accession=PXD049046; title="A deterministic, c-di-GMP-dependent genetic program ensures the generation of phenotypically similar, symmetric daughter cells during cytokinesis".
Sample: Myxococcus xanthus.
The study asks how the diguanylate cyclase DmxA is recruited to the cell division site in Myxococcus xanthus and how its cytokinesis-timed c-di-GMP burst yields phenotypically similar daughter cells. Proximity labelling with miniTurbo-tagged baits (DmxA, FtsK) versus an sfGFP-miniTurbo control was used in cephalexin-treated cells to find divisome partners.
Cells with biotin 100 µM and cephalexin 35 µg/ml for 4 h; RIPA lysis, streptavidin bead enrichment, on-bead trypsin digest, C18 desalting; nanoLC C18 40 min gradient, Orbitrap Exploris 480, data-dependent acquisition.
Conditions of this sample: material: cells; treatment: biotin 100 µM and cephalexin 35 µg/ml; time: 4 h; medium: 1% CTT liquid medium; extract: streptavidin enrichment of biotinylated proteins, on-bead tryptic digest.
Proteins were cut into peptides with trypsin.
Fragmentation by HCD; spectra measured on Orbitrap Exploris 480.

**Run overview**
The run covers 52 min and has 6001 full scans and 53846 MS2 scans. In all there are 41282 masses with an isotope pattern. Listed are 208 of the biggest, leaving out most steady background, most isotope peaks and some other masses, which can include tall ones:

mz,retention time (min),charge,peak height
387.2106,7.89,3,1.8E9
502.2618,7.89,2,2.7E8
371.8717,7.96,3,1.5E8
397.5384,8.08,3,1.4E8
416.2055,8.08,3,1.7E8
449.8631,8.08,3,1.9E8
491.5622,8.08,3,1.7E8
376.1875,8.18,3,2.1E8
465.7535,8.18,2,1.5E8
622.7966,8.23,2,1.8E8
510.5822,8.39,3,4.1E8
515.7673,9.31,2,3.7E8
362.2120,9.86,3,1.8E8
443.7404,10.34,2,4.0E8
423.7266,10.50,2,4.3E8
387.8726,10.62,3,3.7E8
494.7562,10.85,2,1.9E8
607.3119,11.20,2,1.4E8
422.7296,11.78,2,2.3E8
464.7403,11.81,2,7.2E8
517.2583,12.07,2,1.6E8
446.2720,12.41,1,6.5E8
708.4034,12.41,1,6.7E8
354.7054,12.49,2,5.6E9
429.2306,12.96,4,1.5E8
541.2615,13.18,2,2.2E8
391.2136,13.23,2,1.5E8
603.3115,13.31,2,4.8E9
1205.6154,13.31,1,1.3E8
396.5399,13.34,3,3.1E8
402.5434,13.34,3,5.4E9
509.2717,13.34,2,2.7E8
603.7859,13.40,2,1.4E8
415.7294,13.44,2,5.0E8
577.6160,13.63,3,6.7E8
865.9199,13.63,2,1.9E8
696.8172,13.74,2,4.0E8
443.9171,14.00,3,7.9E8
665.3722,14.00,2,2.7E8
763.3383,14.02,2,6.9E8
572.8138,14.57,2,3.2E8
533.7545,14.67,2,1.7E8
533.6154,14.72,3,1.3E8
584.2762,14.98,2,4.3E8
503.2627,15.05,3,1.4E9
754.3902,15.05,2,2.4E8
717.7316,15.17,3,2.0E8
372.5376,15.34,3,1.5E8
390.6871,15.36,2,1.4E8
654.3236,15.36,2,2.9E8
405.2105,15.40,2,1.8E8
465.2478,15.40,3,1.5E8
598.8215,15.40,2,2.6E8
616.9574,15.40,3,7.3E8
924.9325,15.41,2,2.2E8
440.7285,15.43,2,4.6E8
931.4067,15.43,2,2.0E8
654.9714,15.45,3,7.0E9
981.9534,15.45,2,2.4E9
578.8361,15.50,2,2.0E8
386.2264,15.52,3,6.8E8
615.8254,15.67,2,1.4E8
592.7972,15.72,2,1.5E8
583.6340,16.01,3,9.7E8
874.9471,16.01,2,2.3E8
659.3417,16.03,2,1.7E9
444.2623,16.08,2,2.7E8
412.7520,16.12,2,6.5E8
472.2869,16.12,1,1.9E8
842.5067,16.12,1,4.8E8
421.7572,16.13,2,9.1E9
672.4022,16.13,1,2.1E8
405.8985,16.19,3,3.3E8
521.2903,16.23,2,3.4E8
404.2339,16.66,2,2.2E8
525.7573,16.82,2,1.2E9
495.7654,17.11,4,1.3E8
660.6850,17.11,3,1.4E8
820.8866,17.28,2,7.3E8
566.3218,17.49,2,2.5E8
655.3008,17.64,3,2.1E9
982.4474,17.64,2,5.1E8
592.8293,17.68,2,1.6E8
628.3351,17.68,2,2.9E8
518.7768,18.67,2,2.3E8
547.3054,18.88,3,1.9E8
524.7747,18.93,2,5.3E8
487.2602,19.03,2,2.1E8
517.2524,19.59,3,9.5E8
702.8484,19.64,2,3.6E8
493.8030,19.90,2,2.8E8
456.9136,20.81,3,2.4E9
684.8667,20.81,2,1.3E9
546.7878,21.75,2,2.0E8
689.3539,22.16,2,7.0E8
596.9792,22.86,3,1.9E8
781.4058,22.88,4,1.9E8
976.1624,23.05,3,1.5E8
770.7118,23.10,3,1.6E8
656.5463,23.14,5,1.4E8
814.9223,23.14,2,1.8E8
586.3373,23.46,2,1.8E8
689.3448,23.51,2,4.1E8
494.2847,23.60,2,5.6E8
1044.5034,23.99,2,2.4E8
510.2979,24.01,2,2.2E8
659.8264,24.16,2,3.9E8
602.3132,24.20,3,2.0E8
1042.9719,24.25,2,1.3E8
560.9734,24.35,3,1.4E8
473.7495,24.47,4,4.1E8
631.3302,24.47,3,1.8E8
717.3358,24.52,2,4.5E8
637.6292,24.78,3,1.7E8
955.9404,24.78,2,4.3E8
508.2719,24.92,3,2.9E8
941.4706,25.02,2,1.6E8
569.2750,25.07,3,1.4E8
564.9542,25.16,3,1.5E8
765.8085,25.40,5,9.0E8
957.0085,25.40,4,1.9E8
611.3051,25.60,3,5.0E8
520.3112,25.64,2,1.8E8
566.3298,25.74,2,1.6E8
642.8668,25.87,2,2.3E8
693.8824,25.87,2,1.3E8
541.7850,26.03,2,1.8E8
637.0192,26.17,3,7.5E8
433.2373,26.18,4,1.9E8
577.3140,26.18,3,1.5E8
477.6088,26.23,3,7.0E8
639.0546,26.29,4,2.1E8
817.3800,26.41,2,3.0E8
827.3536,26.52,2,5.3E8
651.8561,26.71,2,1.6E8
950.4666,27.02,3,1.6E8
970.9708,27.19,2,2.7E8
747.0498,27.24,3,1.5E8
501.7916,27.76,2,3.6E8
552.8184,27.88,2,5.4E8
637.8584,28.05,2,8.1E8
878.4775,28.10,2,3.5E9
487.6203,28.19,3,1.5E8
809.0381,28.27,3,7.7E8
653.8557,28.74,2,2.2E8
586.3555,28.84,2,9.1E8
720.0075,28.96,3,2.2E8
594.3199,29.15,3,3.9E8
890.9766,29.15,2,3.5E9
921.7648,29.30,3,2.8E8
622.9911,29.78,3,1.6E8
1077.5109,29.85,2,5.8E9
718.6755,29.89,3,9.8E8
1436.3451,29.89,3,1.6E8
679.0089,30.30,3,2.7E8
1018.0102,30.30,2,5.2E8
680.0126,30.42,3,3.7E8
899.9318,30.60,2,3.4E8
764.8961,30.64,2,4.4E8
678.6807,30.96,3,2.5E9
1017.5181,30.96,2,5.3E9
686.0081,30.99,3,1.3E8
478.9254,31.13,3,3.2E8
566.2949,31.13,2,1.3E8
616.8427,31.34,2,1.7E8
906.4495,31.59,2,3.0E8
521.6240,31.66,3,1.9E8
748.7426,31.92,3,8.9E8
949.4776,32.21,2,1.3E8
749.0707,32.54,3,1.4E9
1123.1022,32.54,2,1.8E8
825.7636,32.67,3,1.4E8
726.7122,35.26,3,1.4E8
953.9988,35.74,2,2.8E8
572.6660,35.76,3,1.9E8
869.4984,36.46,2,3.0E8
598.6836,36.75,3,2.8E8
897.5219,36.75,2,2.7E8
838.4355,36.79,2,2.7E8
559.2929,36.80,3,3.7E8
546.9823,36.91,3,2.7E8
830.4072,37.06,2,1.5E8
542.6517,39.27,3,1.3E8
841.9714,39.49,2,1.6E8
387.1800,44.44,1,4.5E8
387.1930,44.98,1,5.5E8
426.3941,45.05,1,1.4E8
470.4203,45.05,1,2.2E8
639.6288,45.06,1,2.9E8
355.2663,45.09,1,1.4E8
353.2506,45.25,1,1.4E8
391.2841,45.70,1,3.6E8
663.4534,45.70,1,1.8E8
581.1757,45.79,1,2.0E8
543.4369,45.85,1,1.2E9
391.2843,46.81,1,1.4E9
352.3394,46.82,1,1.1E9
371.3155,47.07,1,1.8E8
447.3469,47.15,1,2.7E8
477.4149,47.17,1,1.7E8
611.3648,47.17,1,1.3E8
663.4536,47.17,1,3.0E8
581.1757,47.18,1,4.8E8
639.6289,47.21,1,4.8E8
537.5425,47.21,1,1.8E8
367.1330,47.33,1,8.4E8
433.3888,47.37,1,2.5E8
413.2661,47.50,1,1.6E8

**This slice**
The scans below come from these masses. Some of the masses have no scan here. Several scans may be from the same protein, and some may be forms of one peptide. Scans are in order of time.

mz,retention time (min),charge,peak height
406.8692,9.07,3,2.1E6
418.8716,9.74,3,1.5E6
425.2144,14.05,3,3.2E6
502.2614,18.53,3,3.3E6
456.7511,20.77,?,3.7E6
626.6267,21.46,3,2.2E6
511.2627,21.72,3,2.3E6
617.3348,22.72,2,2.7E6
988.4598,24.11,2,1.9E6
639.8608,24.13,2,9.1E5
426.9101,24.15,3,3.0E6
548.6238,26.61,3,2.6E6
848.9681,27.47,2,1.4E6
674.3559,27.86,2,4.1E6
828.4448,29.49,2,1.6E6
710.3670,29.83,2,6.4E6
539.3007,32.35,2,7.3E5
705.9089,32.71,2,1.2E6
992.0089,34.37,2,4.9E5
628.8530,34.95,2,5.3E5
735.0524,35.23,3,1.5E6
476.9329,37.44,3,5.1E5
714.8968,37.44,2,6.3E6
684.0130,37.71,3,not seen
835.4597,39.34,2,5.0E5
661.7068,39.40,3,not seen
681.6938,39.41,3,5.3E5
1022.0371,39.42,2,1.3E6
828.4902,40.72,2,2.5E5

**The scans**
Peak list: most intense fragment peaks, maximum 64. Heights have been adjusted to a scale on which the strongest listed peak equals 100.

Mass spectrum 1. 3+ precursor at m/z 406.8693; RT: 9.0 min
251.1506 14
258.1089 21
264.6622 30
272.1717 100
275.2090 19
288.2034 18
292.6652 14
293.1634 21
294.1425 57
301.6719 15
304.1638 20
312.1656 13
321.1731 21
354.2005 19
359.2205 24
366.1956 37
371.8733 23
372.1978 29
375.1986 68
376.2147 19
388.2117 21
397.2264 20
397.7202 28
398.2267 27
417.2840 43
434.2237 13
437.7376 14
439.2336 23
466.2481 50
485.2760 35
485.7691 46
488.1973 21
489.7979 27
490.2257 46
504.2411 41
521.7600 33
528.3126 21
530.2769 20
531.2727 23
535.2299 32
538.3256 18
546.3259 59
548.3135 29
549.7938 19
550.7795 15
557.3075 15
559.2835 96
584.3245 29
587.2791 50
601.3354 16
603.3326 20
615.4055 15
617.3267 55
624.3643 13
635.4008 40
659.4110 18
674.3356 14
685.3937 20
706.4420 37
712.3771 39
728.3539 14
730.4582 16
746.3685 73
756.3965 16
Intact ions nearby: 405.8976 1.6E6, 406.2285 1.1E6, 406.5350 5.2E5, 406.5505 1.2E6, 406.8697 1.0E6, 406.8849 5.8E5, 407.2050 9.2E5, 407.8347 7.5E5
Leading candidate: TGEGKELEAER (confident)
Peak identities: 304.1638 [y2], 375.1986 [y3], 437.7376 [y7^2], 466.2481 [y8^2], 504.2411 [y4], 521.7600 [y9-H2O^2], 559.2835 [y10^2], 617.3267 [y5], 728.3539 [y6-H2O], 746.3685 [y6]
Looks chimeric with: TEQEAIEAAKK, charge 3, m/z 406.55; its peaks: 275.2090 [y2], 417.2840 [y4], 488.1973 [b4], 546.3259 [y5], 659.4110 [y6]

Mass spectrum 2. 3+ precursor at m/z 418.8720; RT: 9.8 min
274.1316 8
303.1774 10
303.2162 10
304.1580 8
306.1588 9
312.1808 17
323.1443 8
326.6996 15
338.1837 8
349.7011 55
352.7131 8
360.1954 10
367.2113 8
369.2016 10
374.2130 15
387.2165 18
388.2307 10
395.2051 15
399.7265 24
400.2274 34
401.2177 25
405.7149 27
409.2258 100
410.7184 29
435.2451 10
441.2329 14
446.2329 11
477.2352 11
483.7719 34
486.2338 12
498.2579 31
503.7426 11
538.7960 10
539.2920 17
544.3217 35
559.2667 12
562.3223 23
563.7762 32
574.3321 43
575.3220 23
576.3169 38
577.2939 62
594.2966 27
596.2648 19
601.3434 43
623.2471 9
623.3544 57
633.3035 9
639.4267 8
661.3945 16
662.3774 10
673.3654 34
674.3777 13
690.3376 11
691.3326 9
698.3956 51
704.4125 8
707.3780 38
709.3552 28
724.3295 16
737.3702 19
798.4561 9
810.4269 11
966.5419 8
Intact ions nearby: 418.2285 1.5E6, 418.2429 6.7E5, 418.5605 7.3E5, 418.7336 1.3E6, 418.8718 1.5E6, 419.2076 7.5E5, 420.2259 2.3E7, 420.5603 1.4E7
Leading candidate: GAMNAHEGVVNR (probable)
Peak identities: 388.2307 [y3], 405.7149 [y7^2], 441.2329 [y8^2], 498.2579 [y9^2], 544.3217 [y5], 563.7762 [y10^2], 673.3654 [y6], 810.4269 [y7]

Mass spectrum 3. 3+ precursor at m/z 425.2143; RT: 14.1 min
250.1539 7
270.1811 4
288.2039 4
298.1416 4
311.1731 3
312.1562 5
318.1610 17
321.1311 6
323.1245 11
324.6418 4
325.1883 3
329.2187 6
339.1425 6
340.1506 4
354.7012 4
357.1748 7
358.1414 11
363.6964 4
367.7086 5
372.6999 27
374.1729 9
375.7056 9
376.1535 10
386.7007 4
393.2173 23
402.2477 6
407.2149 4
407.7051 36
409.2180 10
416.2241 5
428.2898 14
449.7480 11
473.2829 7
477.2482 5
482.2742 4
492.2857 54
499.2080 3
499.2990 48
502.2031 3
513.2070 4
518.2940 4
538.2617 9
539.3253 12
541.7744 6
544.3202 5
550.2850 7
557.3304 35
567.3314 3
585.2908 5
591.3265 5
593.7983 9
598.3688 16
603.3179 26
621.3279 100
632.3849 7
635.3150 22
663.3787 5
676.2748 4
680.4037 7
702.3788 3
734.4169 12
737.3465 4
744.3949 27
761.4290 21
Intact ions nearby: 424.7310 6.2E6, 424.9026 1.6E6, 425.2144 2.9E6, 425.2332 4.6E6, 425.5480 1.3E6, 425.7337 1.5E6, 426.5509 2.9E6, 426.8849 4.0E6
Leading candidate: SSSNHYVPNLR (confident)
Peak identities: 250.1539 [y4^2], 288.2039 [y2], 311.1731 [internal VPN], 321.1311 [internal SNH-H2O], 325.1883 [internal PNL], 339.1425 [internal SNH], 358.1414 [b4-H2O], 372.6999 [y6-NH3^2], 376.1535 [b4], 402.2477 [y3], 449.7480 [y7^2], 482.2742 [y4-NH3], 499.2990 [y4], 502.2031 [internal SNHY], 513.2070 [b5], 541.7744 [y9-NH3^2], 550.2850 [y9^2], 585.2908 [y10-NH3^2], 593.7983 [y10^2], 598.3688 [y5], 676.2748 [b6], 744.3949 [y6-NH3], 761.4290 [y6]

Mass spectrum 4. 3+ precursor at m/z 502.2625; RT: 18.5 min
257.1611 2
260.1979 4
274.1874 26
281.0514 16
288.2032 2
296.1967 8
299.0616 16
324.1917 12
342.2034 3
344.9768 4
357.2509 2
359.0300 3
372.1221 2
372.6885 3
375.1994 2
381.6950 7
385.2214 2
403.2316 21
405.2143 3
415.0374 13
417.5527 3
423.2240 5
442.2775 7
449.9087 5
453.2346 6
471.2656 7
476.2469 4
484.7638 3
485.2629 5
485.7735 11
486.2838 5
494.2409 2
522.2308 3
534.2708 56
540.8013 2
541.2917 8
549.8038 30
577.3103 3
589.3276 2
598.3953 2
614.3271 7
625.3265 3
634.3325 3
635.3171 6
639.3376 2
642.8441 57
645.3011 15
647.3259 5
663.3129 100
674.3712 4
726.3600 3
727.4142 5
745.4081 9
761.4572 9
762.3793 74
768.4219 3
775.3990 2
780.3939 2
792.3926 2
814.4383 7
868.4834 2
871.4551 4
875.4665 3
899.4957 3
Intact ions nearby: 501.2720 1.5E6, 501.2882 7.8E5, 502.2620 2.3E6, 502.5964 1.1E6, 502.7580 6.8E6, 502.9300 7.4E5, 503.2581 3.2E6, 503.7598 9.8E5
Leading candidate: GYWQRPQLTAER (probable)
Peak identities: 375.1994 [y3], 476.2469 [y4], 485.7735 [y8^2], 540.8013 [y9-H2O^2], 541.2917 [y9-NH3^2], 549.8038 [y9^2], 589.3276 [y5], 634.3325 [y10-NH3^2], 642.8441 [y10^2], 814.4383 [y7]
Looks chimeric with: ELVEMEVR, charge 2, m/z 502.76; its peaks: 274.1874 [y2], 342.2034 [b3], 403.2316 [y3], 534.2708 [y4], 663.3129 [y5], 762.3793 [y6], 875.4665 [y7]

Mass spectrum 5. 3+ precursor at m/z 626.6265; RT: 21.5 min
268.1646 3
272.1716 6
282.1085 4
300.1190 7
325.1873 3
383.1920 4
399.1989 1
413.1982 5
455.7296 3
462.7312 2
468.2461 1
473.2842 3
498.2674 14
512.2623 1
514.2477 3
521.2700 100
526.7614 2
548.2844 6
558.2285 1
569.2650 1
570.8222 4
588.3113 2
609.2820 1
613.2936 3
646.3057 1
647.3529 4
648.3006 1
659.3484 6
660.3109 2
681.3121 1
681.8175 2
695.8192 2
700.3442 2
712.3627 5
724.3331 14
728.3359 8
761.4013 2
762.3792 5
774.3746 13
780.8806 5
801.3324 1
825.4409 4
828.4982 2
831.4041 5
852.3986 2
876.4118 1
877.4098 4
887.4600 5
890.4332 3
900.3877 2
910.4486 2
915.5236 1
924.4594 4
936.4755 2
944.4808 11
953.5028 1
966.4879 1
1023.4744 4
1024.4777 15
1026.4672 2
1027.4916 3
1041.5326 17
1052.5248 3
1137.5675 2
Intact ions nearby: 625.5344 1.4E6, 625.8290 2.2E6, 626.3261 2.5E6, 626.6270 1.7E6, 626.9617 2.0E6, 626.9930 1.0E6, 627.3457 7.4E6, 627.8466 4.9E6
Leading candidate: DTTLGAYEHQDVPFER (confident)
Peak identities: 300.1190 [b3-H2O], 413.1982 [b4-H2O], 514.2477 [y8^2], 548.2844 [y4], 647.3529 [y5], 660.3109 [y10^2], 695.8192 [y11^2], 724.3331 [y12^2], 762.3792 [y6], 780.8806 [y13^2], 831.4041 [y14^2], 890.4332 [y7], 1027.4916 [y8]
Looks chimeric with: YAEHAGVPVQIVDPEPR, charge 3, m/z 626.33; its peaks: 272.1716 [y2], 498.2674 [y4], 613.2936 [y5], 712.3627 [y6], 728.3359 [b7], 924.4594 [b9], 953.5028 [y8], 1052.5248 [b10]

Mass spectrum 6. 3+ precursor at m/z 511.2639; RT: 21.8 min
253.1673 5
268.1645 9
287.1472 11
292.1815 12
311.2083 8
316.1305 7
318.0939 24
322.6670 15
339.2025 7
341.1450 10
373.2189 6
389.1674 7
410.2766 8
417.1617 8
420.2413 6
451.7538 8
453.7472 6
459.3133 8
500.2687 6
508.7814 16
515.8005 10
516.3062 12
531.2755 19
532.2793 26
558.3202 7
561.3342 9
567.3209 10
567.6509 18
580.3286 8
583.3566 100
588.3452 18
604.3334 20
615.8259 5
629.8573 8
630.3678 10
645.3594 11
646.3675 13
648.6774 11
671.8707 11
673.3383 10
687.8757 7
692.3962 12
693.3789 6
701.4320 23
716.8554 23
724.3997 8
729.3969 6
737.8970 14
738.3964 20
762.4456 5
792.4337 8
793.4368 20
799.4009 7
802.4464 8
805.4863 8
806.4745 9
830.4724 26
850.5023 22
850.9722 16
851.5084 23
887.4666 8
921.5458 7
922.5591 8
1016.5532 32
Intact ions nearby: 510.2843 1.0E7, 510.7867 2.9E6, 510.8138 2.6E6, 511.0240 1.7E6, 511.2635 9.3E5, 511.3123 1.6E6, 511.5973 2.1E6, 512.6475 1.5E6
Leading candidate: VSDDVWEIEGVKR (confident)
Peak identities: 318.0939 [internal SDD], 389.1674 [a4], 417.1617 [b4], 500.2687 [y8-NH3^2], 508.7814 [y8^2], 558.3202 [y9^2], 588.3452 [y5], 615.8259 [y10^2], 673.3383 [y11^2], 701.4320 [y6], 716.8554 [y12^2], 830.4724 [y7], 1016.5532 [y8]

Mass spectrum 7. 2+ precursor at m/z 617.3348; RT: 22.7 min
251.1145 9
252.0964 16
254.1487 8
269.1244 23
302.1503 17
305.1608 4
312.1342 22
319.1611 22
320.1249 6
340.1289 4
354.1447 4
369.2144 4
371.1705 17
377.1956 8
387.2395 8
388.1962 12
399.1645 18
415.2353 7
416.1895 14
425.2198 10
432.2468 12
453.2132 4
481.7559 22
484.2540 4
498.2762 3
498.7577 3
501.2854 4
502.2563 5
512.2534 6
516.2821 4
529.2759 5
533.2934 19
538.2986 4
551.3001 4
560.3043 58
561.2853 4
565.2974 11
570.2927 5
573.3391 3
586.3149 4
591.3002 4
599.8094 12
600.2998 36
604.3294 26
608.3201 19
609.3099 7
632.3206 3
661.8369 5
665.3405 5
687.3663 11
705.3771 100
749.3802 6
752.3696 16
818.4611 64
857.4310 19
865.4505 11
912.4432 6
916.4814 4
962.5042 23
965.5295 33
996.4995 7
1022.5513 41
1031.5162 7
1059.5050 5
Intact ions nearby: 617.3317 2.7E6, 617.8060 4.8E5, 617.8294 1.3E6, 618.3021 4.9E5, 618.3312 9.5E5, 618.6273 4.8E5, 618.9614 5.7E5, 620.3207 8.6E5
Leading candidate: ASLPLSFSQQR (likely)
Peak identities: 254.1487 [b3-H2O], 369.2144 [b4], 481.7559 [y8^2], 538.2986 [y9^2], 665.3405 [y5], 752.3696 [y6], 865.4505 [y7], 962.5042 [y8]
Looks chimeric with: NPGFITATIDGK, charge 2, m/z 617.33; its peaks: 269.1244 [b3], 319.1611 [y3], 432.2468 [y4], 529.2759 [b5], 533.2934 [y5], 604.3294 [y6], 705.3771 [y7], 818.4611 [y8], 965.5295 [y9], 1022.5513 [y10]

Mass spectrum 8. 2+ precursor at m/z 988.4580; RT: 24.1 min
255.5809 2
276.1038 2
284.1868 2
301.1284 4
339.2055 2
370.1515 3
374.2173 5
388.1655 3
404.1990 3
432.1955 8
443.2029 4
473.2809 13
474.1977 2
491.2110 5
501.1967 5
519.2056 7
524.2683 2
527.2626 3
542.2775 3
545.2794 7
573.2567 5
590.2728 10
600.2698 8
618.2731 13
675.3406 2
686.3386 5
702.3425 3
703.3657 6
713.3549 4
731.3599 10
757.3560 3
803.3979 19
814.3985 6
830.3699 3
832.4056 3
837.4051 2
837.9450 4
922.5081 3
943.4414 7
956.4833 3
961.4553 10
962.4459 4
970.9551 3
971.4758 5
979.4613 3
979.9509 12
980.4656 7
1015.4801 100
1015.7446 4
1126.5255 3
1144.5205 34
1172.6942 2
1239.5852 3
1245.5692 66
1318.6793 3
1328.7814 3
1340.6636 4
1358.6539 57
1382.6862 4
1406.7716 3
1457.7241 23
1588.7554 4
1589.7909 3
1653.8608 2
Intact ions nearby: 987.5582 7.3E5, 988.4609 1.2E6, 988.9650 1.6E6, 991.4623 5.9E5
Leading candidate: WGGSMVLTEPDAGSDVGAAR (confident)
Peak identities: 276.1038 [internal GSM], 301.1284 [b3], 370.1515 [b4-H2O], 374.2173 [y4], 388.1655 [b4], 473.2809 [y5], 501.1967 [b5-H2O], 519.2056 [b5], 590.2728 [a6], 600.2698 [b6-H2O], 618.2731 [b6], 675.3406 [y7], 713.3549 [b7-H2O], 731.3599 [b7], 803.3979 [y9], 814.3985 [b8-H2O], 832.4056 [b8], 943.4414 [b9-H2O], 961.4553 [b9], 979.4613 [precursor-H2O^2], 979.9509 [precursor-NH3^2], 1015.4801 [y11], 1126.5255 [y12-H2O], 1144.5205 [y12], 1245.5692 [y13], 1340.6636 [y14-H2O], 1358.6539 [y14], 1457.7241 [y15], 1588.7554 [y16]

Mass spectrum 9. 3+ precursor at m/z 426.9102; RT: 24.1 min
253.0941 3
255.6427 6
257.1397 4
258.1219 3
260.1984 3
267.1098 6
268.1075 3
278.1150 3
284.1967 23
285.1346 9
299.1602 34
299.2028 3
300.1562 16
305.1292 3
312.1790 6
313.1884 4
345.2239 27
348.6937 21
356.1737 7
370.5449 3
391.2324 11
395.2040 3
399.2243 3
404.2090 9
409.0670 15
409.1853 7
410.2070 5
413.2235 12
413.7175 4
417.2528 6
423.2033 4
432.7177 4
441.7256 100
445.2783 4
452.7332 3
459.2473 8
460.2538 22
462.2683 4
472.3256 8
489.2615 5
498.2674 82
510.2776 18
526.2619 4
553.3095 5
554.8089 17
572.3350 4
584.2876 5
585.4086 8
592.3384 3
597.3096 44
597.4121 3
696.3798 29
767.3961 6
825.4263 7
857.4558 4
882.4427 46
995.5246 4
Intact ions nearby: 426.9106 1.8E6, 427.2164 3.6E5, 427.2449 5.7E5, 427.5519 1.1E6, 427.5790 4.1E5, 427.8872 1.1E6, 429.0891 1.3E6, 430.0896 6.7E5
Leading candidate: GLLLGEVHDGIR (confident)
Peak identities: 253.0941 [internal HD], 284.1967 [b3], 299.1602 [y5^2], 300.1562 [internal LGE], 345.2239 [y3], 348.6937 [y6^2], 399.2243 [internal LGEV], 404.2090 [y7-H2O^2], 409.1853 [internal VHDG], 432.7177 [y8-H2O^2], 441.7256 [y8^2], 460.2538 [y4], 489.2615 [y9-H2O^2], 498.2674 [y9^2], 554.8089 [y10^2], 597.3096 [y5], 696.3798 [y6], 825.4263 [y7], 882.4427 [y8], 995.5246 [y9]
Looks chimeric with: DIFHAWPTHR, charge 3, m/z 427.22; its peaks: 312.1790 [y2], 413.2235 [y3], 510.2776 [y4], 584.2876 [b5], 767.3961 [y6]

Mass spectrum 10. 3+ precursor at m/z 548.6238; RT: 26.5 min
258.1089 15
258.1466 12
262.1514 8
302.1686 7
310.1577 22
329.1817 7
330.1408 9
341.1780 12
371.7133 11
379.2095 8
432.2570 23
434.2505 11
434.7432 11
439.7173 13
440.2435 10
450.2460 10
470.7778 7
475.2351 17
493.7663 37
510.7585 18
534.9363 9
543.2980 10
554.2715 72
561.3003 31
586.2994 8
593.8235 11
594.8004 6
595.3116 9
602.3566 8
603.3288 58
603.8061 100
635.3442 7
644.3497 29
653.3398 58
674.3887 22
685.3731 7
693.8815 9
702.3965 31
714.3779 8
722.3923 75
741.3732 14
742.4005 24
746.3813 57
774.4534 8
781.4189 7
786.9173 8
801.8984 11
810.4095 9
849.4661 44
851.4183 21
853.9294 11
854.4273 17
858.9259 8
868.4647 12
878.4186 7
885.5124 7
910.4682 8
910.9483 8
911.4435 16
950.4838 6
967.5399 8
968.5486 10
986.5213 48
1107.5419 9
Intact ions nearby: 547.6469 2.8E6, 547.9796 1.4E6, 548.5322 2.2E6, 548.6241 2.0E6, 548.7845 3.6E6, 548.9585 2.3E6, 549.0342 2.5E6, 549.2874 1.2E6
Leading candidate: AEGVTTVHFVPSMLR (confident)
Peak identities: 258.1089 [b3], 258.1466 [internal GVT], 302.1686 [y5^2], 493.7663 [y8^2], 543.2980 [y9^2], 586.2994 [y5-NH3], 593.8235 [y10^2], 603.3288 [y5], 635.3442 [y11-H2O^2], 644.3497 [y11^2], 685.3731 [y6-NH3], 693.8815 [y12^2], 702.3965 [y6], 722.3923 [y13^2], 786.9173 [y14^2], 849.4661 [y7], 986.5213 [y8]

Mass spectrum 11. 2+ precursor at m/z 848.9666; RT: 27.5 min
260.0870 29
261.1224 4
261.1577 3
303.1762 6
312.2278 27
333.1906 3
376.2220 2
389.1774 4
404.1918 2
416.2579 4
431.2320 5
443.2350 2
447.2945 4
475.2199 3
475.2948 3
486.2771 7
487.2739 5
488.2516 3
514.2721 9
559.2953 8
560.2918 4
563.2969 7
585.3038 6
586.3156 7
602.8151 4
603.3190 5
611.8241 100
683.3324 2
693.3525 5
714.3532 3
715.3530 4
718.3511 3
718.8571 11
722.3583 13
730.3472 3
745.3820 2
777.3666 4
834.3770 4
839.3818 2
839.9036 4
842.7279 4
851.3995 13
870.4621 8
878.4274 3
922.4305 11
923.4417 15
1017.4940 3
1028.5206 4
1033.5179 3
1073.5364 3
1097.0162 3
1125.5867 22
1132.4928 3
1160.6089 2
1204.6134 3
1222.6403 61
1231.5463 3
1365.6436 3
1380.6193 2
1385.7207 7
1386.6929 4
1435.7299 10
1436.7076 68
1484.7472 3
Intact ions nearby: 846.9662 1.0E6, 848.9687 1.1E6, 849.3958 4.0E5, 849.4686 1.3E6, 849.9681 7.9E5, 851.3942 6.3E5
Leading candidate: LVVYPPGTPELDAVAR (probable)
Peak identities: 261.1224 [internal YP], 312.2278 [b3], 416.2579 [y4], 447.2945 [a4], 475.2948 [b4], 514.2721 [y5-NH3], 563.2969 [y11^2], 602.8151 [y12-H2O^2], 603.3190 [y12-NH3^2], 611.8241 [y12^2], 693.3525 [y13^2], 870.4621 [y8], 1028.5206 [y10], 1125.5867 [y11], 1204.6134 [y12-H2O], 1222.6403 [y12], 1385.7207 [y13], 1484.7472 [y14]

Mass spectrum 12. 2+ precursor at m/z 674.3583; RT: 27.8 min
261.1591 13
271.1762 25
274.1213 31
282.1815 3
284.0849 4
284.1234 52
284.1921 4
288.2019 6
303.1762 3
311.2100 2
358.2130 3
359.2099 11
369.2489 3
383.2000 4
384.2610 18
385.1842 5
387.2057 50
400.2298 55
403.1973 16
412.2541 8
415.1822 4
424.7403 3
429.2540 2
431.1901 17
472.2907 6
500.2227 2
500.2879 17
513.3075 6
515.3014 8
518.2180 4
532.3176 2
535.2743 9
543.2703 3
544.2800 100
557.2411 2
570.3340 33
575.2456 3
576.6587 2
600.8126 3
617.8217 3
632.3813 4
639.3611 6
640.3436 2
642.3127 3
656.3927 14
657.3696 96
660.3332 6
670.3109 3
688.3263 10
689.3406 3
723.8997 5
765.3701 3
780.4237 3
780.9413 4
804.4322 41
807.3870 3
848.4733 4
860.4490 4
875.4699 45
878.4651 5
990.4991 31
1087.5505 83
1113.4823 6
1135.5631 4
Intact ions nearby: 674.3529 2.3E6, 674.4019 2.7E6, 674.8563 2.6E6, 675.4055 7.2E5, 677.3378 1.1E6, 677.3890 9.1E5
Leading candidate: FIPDAFSGIPGAR (confident)
Peak identities: 261.1591 [b2], 284.1234 [internal PDA], 303.1762 [y3], 358.2130 [b3], 383.2000 [y4-NH3], 400.2298 [y4], 431.1901 [internal PDAF], 513.3075 [y5], 535.2743 [y11-H2O^2], 544.2800 [b5], 570.3340 [y6], 575.2456 [internal PDAFSG], 639.3611 [y7-H2O], 640.3436 [y7-NH3], 657.3696 [y7], 804.4322 [y8], 875.4699 [y9], 990.4991 [y10], 1087.5505 [y11]

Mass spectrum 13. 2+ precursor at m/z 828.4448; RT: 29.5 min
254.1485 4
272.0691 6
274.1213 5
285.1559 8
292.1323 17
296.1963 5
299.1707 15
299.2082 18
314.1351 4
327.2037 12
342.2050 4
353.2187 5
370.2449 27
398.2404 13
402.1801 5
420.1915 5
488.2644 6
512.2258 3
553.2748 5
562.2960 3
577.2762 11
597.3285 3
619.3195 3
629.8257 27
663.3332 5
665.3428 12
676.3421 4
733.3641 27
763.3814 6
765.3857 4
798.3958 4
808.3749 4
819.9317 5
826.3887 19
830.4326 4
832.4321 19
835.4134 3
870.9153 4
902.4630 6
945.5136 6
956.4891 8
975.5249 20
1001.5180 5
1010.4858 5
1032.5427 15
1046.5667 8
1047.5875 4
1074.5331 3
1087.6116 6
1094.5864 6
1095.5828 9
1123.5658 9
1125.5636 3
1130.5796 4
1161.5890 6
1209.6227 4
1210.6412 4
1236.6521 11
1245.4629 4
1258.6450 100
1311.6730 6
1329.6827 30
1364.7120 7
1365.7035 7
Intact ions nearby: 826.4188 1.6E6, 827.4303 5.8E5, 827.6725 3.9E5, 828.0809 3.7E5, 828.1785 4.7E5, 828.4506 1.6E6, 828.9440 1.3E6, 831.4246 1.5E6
Leading candidate: GLGVAPESLVGVC[+57.0215]LER (confident)
Peak identities: 274.1213 [internal C[+57.0215]L], 299.2082 [a4], 314.1351 [internal PES], 327.2037 [b4], 370.2449 [a5], 398.2404 [b5], 577.2762 [y4], 629.8257 [y11^2], 665.3428 [y12^2], 676.3421 [y5], 733.3641 [y6], 819.9317 [precursor-NH3^2], 832.4321 [y7], 945.5136 [y8], 1032.5427 [y9], 1161.5890 [y10], 1258.6450 [y11], 1311.6730 [y12-H2O], 1329.6827 [y12]

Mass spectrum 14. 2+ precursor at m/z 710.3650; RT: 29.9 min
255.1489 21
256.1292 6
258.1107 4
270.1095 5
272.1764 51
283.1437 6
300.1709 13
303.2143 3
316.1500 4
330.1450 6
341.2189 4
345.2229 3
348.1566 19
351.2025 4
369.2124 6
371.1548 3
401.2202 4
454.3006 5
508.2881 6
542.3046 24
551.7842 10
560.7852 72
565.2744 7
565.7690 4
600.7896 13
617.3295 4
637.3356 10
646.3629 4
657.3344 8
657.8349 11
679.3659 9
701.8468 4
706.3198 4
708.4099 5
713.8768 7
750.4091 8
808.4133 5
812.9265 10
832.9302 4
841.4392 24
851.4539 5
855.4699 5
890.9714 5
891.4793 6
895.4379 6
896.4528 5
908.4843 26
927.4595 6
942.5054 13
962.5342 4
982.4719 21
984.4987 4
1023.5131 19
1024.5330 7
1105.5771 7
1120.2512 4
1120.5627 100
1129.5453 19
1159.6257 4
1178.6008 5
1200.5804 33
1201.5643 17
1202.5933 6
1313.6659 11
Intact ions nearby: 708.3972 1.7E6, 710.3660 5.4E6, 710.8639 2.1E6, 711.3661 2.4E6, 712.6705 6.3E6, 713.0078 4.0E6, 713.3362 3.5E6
Leading candidate: WLPDGTLEYLGR (confident)
Peak identities: 270.1095 [internal PDG], 272.1764 [a2], 300.1709 [b2], 345.2229 [y3], 371.1548 [internal PDGT], 508.2881 [y4], 551.7842 [y10-H2O^2], 560.7852 [y10^2], 617.3295 [y11^2], 637.3356 [y5], 701.8468 [precursor-NH3^2], 750.4091 [y6], 851.4539 [y7], 908.4843 [y8], 1023.5131 [y9], 1120.5627 [y10]

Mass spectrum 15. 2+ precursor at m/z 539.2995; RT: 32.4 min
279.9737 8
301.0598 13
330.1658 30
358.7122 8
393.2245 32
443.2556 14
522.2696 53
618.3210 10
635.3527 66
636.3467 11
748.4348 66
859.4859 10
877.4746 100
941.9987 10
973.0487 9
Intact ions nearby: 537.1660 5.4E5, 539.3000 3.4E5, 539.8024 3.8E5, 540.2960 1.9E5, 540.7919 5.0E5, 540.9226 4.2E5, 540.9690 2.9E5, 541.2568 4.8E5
Leading candidate: SLELLEAFR (confident)
Peak identities: 330.1658 [b3], 393.2245 [y3], 443.2556 [b4], 522.2696 [y4], 618.3210 [y5-NH3], 635.3527 [y5], 748.4348 [y6], 877.4746 [y7]

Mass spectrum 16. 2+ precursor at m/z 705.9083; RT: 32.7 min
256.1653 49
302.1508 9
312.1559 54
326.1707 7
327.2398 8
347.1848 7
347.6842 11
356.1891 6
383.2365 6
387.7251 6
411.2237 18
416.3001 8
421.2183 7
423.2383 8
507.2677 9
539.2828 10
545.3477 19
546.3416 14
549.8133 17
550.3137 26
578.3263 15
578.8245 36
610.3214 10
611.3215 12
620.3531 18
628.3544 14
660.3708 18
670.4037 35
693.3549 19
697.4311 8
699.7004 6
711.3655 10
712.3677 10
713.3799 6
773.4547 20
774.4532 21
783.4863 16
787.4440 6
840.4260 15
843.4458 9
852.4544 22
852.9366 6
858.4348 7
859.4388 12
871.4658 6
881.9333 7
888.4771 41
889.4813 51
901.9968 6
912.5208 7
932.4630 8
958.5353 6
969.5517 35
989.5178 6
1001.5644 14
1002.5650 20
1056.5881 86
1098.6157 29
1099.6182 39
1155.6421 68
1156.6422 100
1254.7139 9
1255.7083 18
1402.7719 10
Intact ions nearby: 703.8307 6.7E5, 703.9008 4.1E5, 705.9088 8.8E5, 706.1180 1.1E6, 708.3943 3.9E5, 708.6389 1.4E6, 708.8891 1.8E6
Leading candidate: AALVSGELPIVWR (confident)
Peak identities: 256.1653 [b3], 578.3263 [y10^2], 610.3214 [b7-H2O], 670.4037 [y5], 783.4863 [y6], 912.5208 [y7], 969.5517 [y8], 1056.5881 [y9], 1155.6421 [y10]

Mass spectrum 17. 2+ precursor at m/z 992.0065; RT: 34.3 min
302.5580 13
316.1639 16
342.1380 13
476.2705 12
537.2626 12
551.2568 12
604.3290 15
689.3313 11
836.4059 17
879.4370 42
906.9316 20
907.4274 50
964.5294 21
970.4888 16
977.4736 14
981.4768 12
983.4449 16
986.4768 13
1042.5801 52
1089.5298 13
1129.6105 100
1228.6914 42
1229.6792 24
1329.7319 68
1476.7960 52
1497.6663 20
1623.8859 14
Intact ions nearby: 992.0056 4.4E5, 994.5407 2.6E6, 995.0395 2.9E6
Leading candidate: GSSQFFTVSPELVQSLEK (probable)
Peak identities: 342.1380 [b4-H2O], 476.2705 [y4], 604.3290 [y5], 836.4059 [b8-H2O], 1042.5801 [y9], 1129.6105 [y10], 1228.6914 [y11], 1329.7319 [y12], 1476.7960 [y13], 1623.8859 [y14]

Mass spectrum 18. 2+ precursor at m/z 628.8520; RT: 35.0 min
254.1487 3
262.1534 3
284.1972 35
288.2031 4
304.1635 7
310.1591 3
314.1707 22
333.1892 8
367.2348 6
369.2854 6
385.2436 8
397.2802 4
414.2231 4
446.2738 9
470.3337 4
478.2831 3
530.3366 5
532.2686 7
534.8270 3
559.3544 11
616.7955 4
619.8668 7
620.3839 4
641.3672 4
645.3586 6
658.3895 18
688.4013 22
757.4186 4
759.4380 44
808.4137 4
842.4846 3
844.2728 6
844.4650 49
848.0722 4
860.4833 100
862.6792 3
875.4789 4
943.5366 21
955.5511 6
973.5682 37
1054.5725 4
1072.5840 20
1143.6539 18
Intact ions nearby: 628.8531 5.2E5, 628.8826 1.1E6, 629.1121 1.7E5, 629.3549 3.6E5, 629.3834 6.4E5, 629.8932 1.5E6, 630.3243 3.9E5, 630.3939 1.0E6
Leading candidate: LAEVWQELLR (confident)
Peak identities: 288.2031 [y2], 314.1707 [b3], 414.2231 [y6-NH3^2], 641.3672 [y5-NH3], 658.3895 [y5], 844.4650 [y6], 943.5366 [y7], 1054.5725 [y8-H2O], 1072.5840 [y8]
Looks chimeric with: LGLLTAELLASR, charge 2, m/z 628.88; its peaks: 262.1534 [y2], 284.1972 [b3], 333.1892 [y3], 397.2802 [b4], 446.2738 [y4], 559.3544 [y5], 688.4013 [y6], 759.4380 [y7], 860.4833 [y8], 973.5682 [y9]

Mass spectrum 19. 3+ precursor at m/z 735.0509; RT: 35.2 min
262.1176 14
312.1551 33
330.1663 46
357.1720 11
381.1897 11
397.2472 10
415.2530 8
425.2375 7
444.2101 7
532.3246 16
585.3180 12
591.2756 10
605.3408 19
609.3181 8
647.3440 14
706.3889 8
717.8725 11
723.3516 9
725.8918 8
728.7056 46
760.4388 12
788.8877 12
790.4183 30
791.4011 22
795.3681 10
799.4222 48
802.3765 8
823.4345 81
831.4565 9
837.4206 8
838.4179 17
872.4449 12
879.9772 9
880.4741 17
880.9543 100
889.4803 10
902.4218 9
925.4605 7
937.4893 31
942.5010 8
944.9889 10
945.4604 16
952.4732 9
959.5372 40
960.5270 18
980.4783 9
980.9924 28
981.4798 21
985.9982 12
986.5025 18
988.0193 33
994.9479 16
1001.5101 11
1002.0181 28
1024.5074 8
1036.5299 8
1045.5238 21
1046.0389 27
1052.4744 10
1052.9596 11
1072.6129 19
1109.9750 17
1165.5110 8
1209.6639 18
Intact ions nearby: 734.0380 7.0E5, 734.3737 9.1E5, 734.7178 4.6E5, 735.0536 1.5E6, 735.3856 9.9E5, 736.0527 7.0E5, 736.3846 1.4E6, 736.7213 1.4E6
Leading candidate: IDTLYEGTTHIQALDLLMR (confident)
Peak identities: 312.1551 [b3-H2O], 330.1663 [b3], 425.2375 [b4-H2O], 532.3246 [y4], 605.3408 [y10^2], 647.3440 [y5], 706.3889 [y12^2], 725.8918 [y13-H2O^2], 760.4388 [y6], 790.4183 [y14-H2O^2], 799.4222 [y14^2], 872.4449 [y15-NH3^2], 880.9543 [y15^2], 937.4893 [y16^2], 942.5010 [y8-NH3], 959.5372 [y8], 988.0193 [y17^2], 1036.5299 [y18-H2O^2], 1045.5238 [y18^2], 1072.6129 [y9], 1209.6639 [y10]

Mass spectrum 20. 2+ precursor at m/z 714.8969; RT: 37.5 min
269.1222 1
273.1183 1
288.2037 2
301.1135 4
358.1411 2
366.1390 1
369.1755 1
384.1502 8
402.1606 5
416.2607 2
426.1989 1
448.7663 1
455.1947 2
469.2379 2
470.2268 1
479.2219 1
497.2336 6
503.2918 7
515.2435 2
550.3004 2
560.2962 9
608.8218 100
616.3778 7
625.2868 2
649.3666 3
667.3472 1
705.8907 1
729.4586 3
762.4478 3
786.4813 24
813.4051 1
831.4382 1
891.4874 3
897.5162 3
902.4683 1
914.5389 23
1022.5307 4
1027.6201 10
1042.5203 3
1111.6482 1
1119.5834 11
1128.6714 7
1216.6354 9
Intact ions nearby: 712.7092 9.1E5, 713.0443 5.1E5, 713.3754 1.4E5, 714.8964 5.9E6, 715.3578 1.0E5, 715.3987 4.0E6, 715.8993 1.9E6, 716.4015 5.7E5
Leading candidate: DGGATLQGLLSQIR (confident)
Peak identities: 273.1183 [a4], 288.2037 [y2], 301.1135 [b4], 384.1502 [b5-H2O], 402.1606 [b5], 416.2607 [y3], 448.7663 [y8-H2O^2], 497.2336 [b6-H2O], 503.2918 [y4], 515.2435 [b6], 616.3778 [y5], 625.2868 [b7-H2O], 705.8907 [precursor-H2O^2], 729.4586 [y6], 786.4813 [y7], 813.4051 [b9], 897.5162 [y8-NH3], 914.5389 [y8], 1027.6201 [y9], 1111.6482 [y10-NH3], 1128.6714 [y10]

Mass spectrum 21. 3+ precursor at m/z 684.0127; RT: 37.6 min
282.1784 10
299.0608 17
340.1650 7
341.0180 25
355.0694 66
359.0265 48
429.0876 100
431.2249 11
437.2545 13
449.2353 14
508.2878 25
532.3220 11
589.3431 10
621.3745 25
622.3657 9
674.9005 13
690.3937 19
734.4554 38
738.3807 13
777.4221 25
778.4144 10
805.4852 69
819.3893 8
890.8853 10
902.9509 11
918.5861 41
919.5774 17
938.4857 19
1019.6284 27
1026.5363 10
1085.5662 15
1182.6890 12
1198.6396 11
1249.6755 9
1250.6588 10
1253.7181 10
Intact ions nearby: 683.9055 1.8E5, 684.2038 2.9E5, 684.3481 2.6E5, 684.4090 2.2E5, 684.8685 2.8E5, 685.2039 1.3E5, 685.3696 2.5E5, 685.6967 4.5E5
Leading candidate: MIAEAHFPFDLSTGPLFR isolated at M+1 (probable)
Peak identities: 532.3220 [y4], 589.3431 [y5], 690.3937 [y6], 777.4221 [y7], 902.9509 [y16^2]

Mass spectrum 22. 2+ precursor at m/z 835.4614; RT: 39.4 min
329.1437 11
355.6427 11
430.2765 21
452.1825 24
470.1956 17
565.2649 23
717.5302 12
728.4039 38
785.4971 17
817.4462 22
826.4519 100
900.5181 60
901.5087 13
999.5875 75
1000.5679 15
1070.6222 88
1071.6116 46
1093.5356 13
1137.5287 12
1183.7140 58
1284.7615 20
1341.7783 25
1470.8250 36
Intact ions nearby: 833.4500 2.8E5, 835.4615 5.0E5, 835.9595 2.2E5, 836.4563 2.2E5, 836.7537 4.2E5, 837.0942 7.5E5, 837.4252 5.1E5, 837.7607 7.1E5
Leading candidate: QAEGTLAVDELLALAR (confident)
Peak identities: 329.1437 [b3], 430.2765 [y4], 470.1956 [b5-NH3], 785.4971 [y7], 826.4519 [precursor-H2O^2], 900.5181 [y8], 999.5875 [y9], 1070.6222 [y10], 1183.7140 [y11], 1284.7615 [y12], 1341.7783 [y13], 1470.8250 [y14]

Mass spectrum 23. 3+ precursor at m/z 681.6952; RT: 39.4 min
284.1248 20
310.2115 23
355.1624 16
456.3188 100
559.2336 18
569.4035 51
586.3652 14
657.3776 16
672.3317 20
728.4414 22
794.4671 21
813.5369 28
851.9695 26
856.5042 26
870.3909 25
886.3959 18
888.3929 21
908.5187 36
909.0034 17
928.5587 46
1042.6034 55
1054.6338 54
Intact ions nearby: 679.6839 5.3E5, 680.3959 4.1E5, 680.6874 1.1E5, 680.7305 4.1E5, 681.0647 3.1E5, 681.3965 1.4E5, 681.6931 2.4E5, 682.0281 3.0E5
Leading candidate: ATEAGELDTLNDMLLPLVK (probable)
Peak identities: 284.1248 [b3-H2O], 310.2115 [internal PLV], 355.1624 [b4-H2O], 456.3188 [y4], 559.2336 [b6], 569.4035 [y5], 672.3317 [b7], 813.5369 [y7], 870.3909 [b9-H2O], 888.3929 [b9], 928.5587 [y8], 1042.6034 [y9]

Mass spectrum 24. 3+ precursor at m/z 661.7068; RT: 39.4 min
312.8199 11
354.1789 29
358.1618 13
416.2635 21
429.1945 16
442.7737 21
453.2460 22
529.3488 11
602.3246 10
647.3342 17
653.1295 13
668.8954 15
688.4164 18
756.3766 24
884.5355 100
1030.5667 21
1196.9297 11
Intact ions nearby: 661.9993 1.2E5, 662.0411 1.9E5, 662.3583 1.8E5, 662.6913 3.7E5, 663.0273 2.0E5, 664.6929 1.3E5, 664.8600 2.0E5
Leading candidate: LSDFALPGAQVPVLITWR (possible)
Peak identities: 354.1789 [internal PGAQ], 442.7737 [y7^2], 453.2460 [internal PGAQV], 647.3342 [b6], 668.8954 [y12^2], 688.4164 [y5], 884.5355 [y7]

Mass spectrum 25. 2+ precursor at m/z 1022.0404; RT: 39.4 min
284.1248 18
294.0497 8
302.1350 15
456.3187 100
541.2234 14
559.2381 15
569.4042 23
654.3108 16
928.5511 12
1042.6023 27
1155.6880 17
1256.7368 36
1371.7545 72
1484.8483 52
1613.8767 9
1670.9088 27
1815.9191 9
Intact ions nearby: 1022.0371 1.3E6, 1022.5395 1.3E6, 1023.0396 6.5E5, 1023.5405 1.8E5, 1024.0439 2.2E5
The same neutral mass as scan 23, at another charge and at about the same time. Shared peaks include that scan's b6, y4, y5, y8 and y9.
Leading candidate: ATEAGELDTLNDMLLPLVK (confident)
Peak identities: 284.1248 [b3-H2O], 302.1350 [b3], 456.3187 [y4], 541.2234 [b6-H2O], 559.2381 [b6], 569.4042 [y5], 654.3108 [b7-H2O], 928.5511 [y8], 1042.6023 [y9], 1155.6880 [y10], 1256.7368 [y11], 1371.7545 [y12], 1484.8483 [y13], 1613.8767 [y14], 1670.9088 [y15]

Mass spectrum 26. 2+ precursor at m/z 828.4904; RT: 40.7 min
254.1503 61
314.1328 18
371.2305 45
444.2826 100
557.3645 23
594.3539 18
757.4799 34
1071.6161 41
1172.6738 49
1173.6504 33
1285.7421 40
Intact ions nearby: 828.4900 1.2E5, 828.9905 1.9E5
Leading candidate: LSAVLTWQSLLPSLK (probable)
Peak identities: 254.1503 [b3-H2O], 371.2305 [b4], 444.2826 [y4], 557.3645 [y5], 757.4799 [y7], 1071.6161 [y9], 1172.6738 [y10], 1285.7421 [y11]

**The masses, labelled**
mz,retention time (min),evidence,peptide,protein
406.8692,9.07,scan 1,TGEGKELEAER,Acyl-CoA dehydrogenase (A0A7Y4ILI0)
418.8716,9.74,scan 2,GAMNAHEGVVNR,Non-ribosomal peptide synthetase/polyketide synthase (Q1D5W2)
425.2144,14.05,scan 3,SSSNHYVPNLR,Acyl-CoA dehydrogenase (A0A7Y4ILI0)
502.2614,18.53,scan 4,GYWQRPQLTAER,Non-ribosomal peptide synthetase/polyketide synthase (Q1D5W2)
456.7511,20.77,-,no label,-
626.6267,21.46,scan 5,DTTLGAYEHQDVPFER,Non-ribosomal peptide synthetase/polyketide synthase (Q1D5W2)
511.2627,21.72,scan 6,VSDDVWEIEGVKR,Acyl-CoA dehydrogenase (A0A7Y4ILI0)
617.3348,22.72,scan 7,ASLPLSFSQQR (uncertain),"Non-ribosomal peptide synthetase/polyketide synthase (Q1D5W2), if the peptide is right"
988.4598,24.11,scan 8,WGGSMVLTEPDAGSDVGAAR,Acyl-CoA dehydrogenase (A0A7Y4ILI0)
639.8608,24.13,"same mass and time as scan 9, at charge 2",GLLLGEVHDGIR,Acyl-CoA dehydrogenase (A0A7Y4ILI0)
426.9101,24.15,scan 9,GLLLGEVHDGIR,Acyl-CoA dehydrogenase (A0A7Y4ILI0)
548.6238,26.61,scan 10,AEGVTTVHFVPSMLR,Non-ribosomal peptide synthetase/polyketide synthase (Q1D5W2)
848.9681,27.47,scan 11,LVVYPPGTPELDAVAR,Non-ribosomal peptide synthetase/polyketide synthase (Q1D5W2)
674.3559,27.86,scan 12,FIPDAFSGIPGAR,Non-ribosomal peptide synthetase/polyketide synthase (Q1D5W2)
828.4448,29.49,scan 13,GLGVAPESLVGVC[+57.0215]LER,Non-ribosomal peptide synthetase/polyketide synthase (Q1D5W2)
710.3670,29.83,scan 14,WLPDGTLEYLGR,Non-ribosomal peptide synthetase/polyketide synthase (Q1D5W2)
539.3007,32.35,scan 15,SLELLEAFR,Non-ribosomal peptide synthetase/polyketide synthase (Q1D5W2)
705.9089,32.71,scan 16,AALVSGELPIVWR,Non-ribosomal peptide synthetase/polyketide synthase (Q1D5W2)
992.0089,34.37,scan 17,GSSQFFTVSPELVQSLEK,Non-ribosomal peptide synthetase/polyketide synthase (Q1D5W2)
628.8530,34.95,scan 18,LAEVWQELLR,Non-ribosomal peptide synthetase/polyketide synthase (Q1D5W2)
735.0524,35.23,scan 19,IDTLYEGTTHIQALDLLMR,Acyl-CoA dehydrogenase (A0A7Y4ILI0)
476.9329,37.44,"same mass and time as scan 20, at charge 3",DGGATLQGLLSQIR,Acyl-CoA dehydrogenase (A0A7Y4ILI0)
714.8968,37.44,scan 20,DGGATLQGLLSQIR,Acyl-CoA dehydrogenase (A0A7Y4ILI0)
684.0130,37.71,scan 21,MIAEAHFPFDLSTGPLFR isolated at M+1,Non-ribosomal peptide synthetase/polyketide synthase (Q1D5W2)
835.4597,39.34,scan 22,QAEGTLAVDELLALAR,Non-ribosomal peptide synthetase/polyketide synthase (Q1D5W2)
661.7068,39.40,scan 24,LSDFALPGAQVPVLITWR (uncertain),"Non-ribosomal peptide synthetase/polyketide synthase (Q1D5W2), if the peptide is right"
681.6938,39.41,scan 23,ATEAGELDTLNDMLLPLVK,Acyl-CoA dehydrogenase (A0A7Y4ILI0)
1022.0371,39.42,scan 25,ATEAGELDTLNDMLLPLVK,Acyl-CoA dehydrogenase (A0A7Y4ILI0)
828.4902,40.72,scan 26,LSAVLTWQSLLPSLK,Non-ribosomal peptide synthetase/polyketide synthase (Q1D5W2)

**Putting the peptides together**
- Scans 1, 3, 6, 8, 9, 19, 20, 23 and 25: 8 peptides of Acyl-CoA dehydrogenase (HNV28_21140, A0A7Y4ILI0). These scans cover residues 2-12, 161-180, 186-198, 280-291, 387-405, 443-461, 466-479 and 485-495 of its 604 residues.
- Scans 2, 4, 5, 10, 11, 12, 13, 14, 15, 16, 17, 18, 21, 22 and 26: 15 peptides of Non-ribosomal peptide synthetase/polyketide synthase (MXAN_3779, Q1D5W2). These scans cover residues 568-580, 1200-1215, 1316-1327, 1388-1402, 1510-1534, 1544-1555, 1786-1794, 2731-2745, 2844-2859, 4386-4403, 4508-4525, 8498-8513, 11816-11825 and 12213-12228 of its 14274 residues. Scans 7 and 24 may belong here too.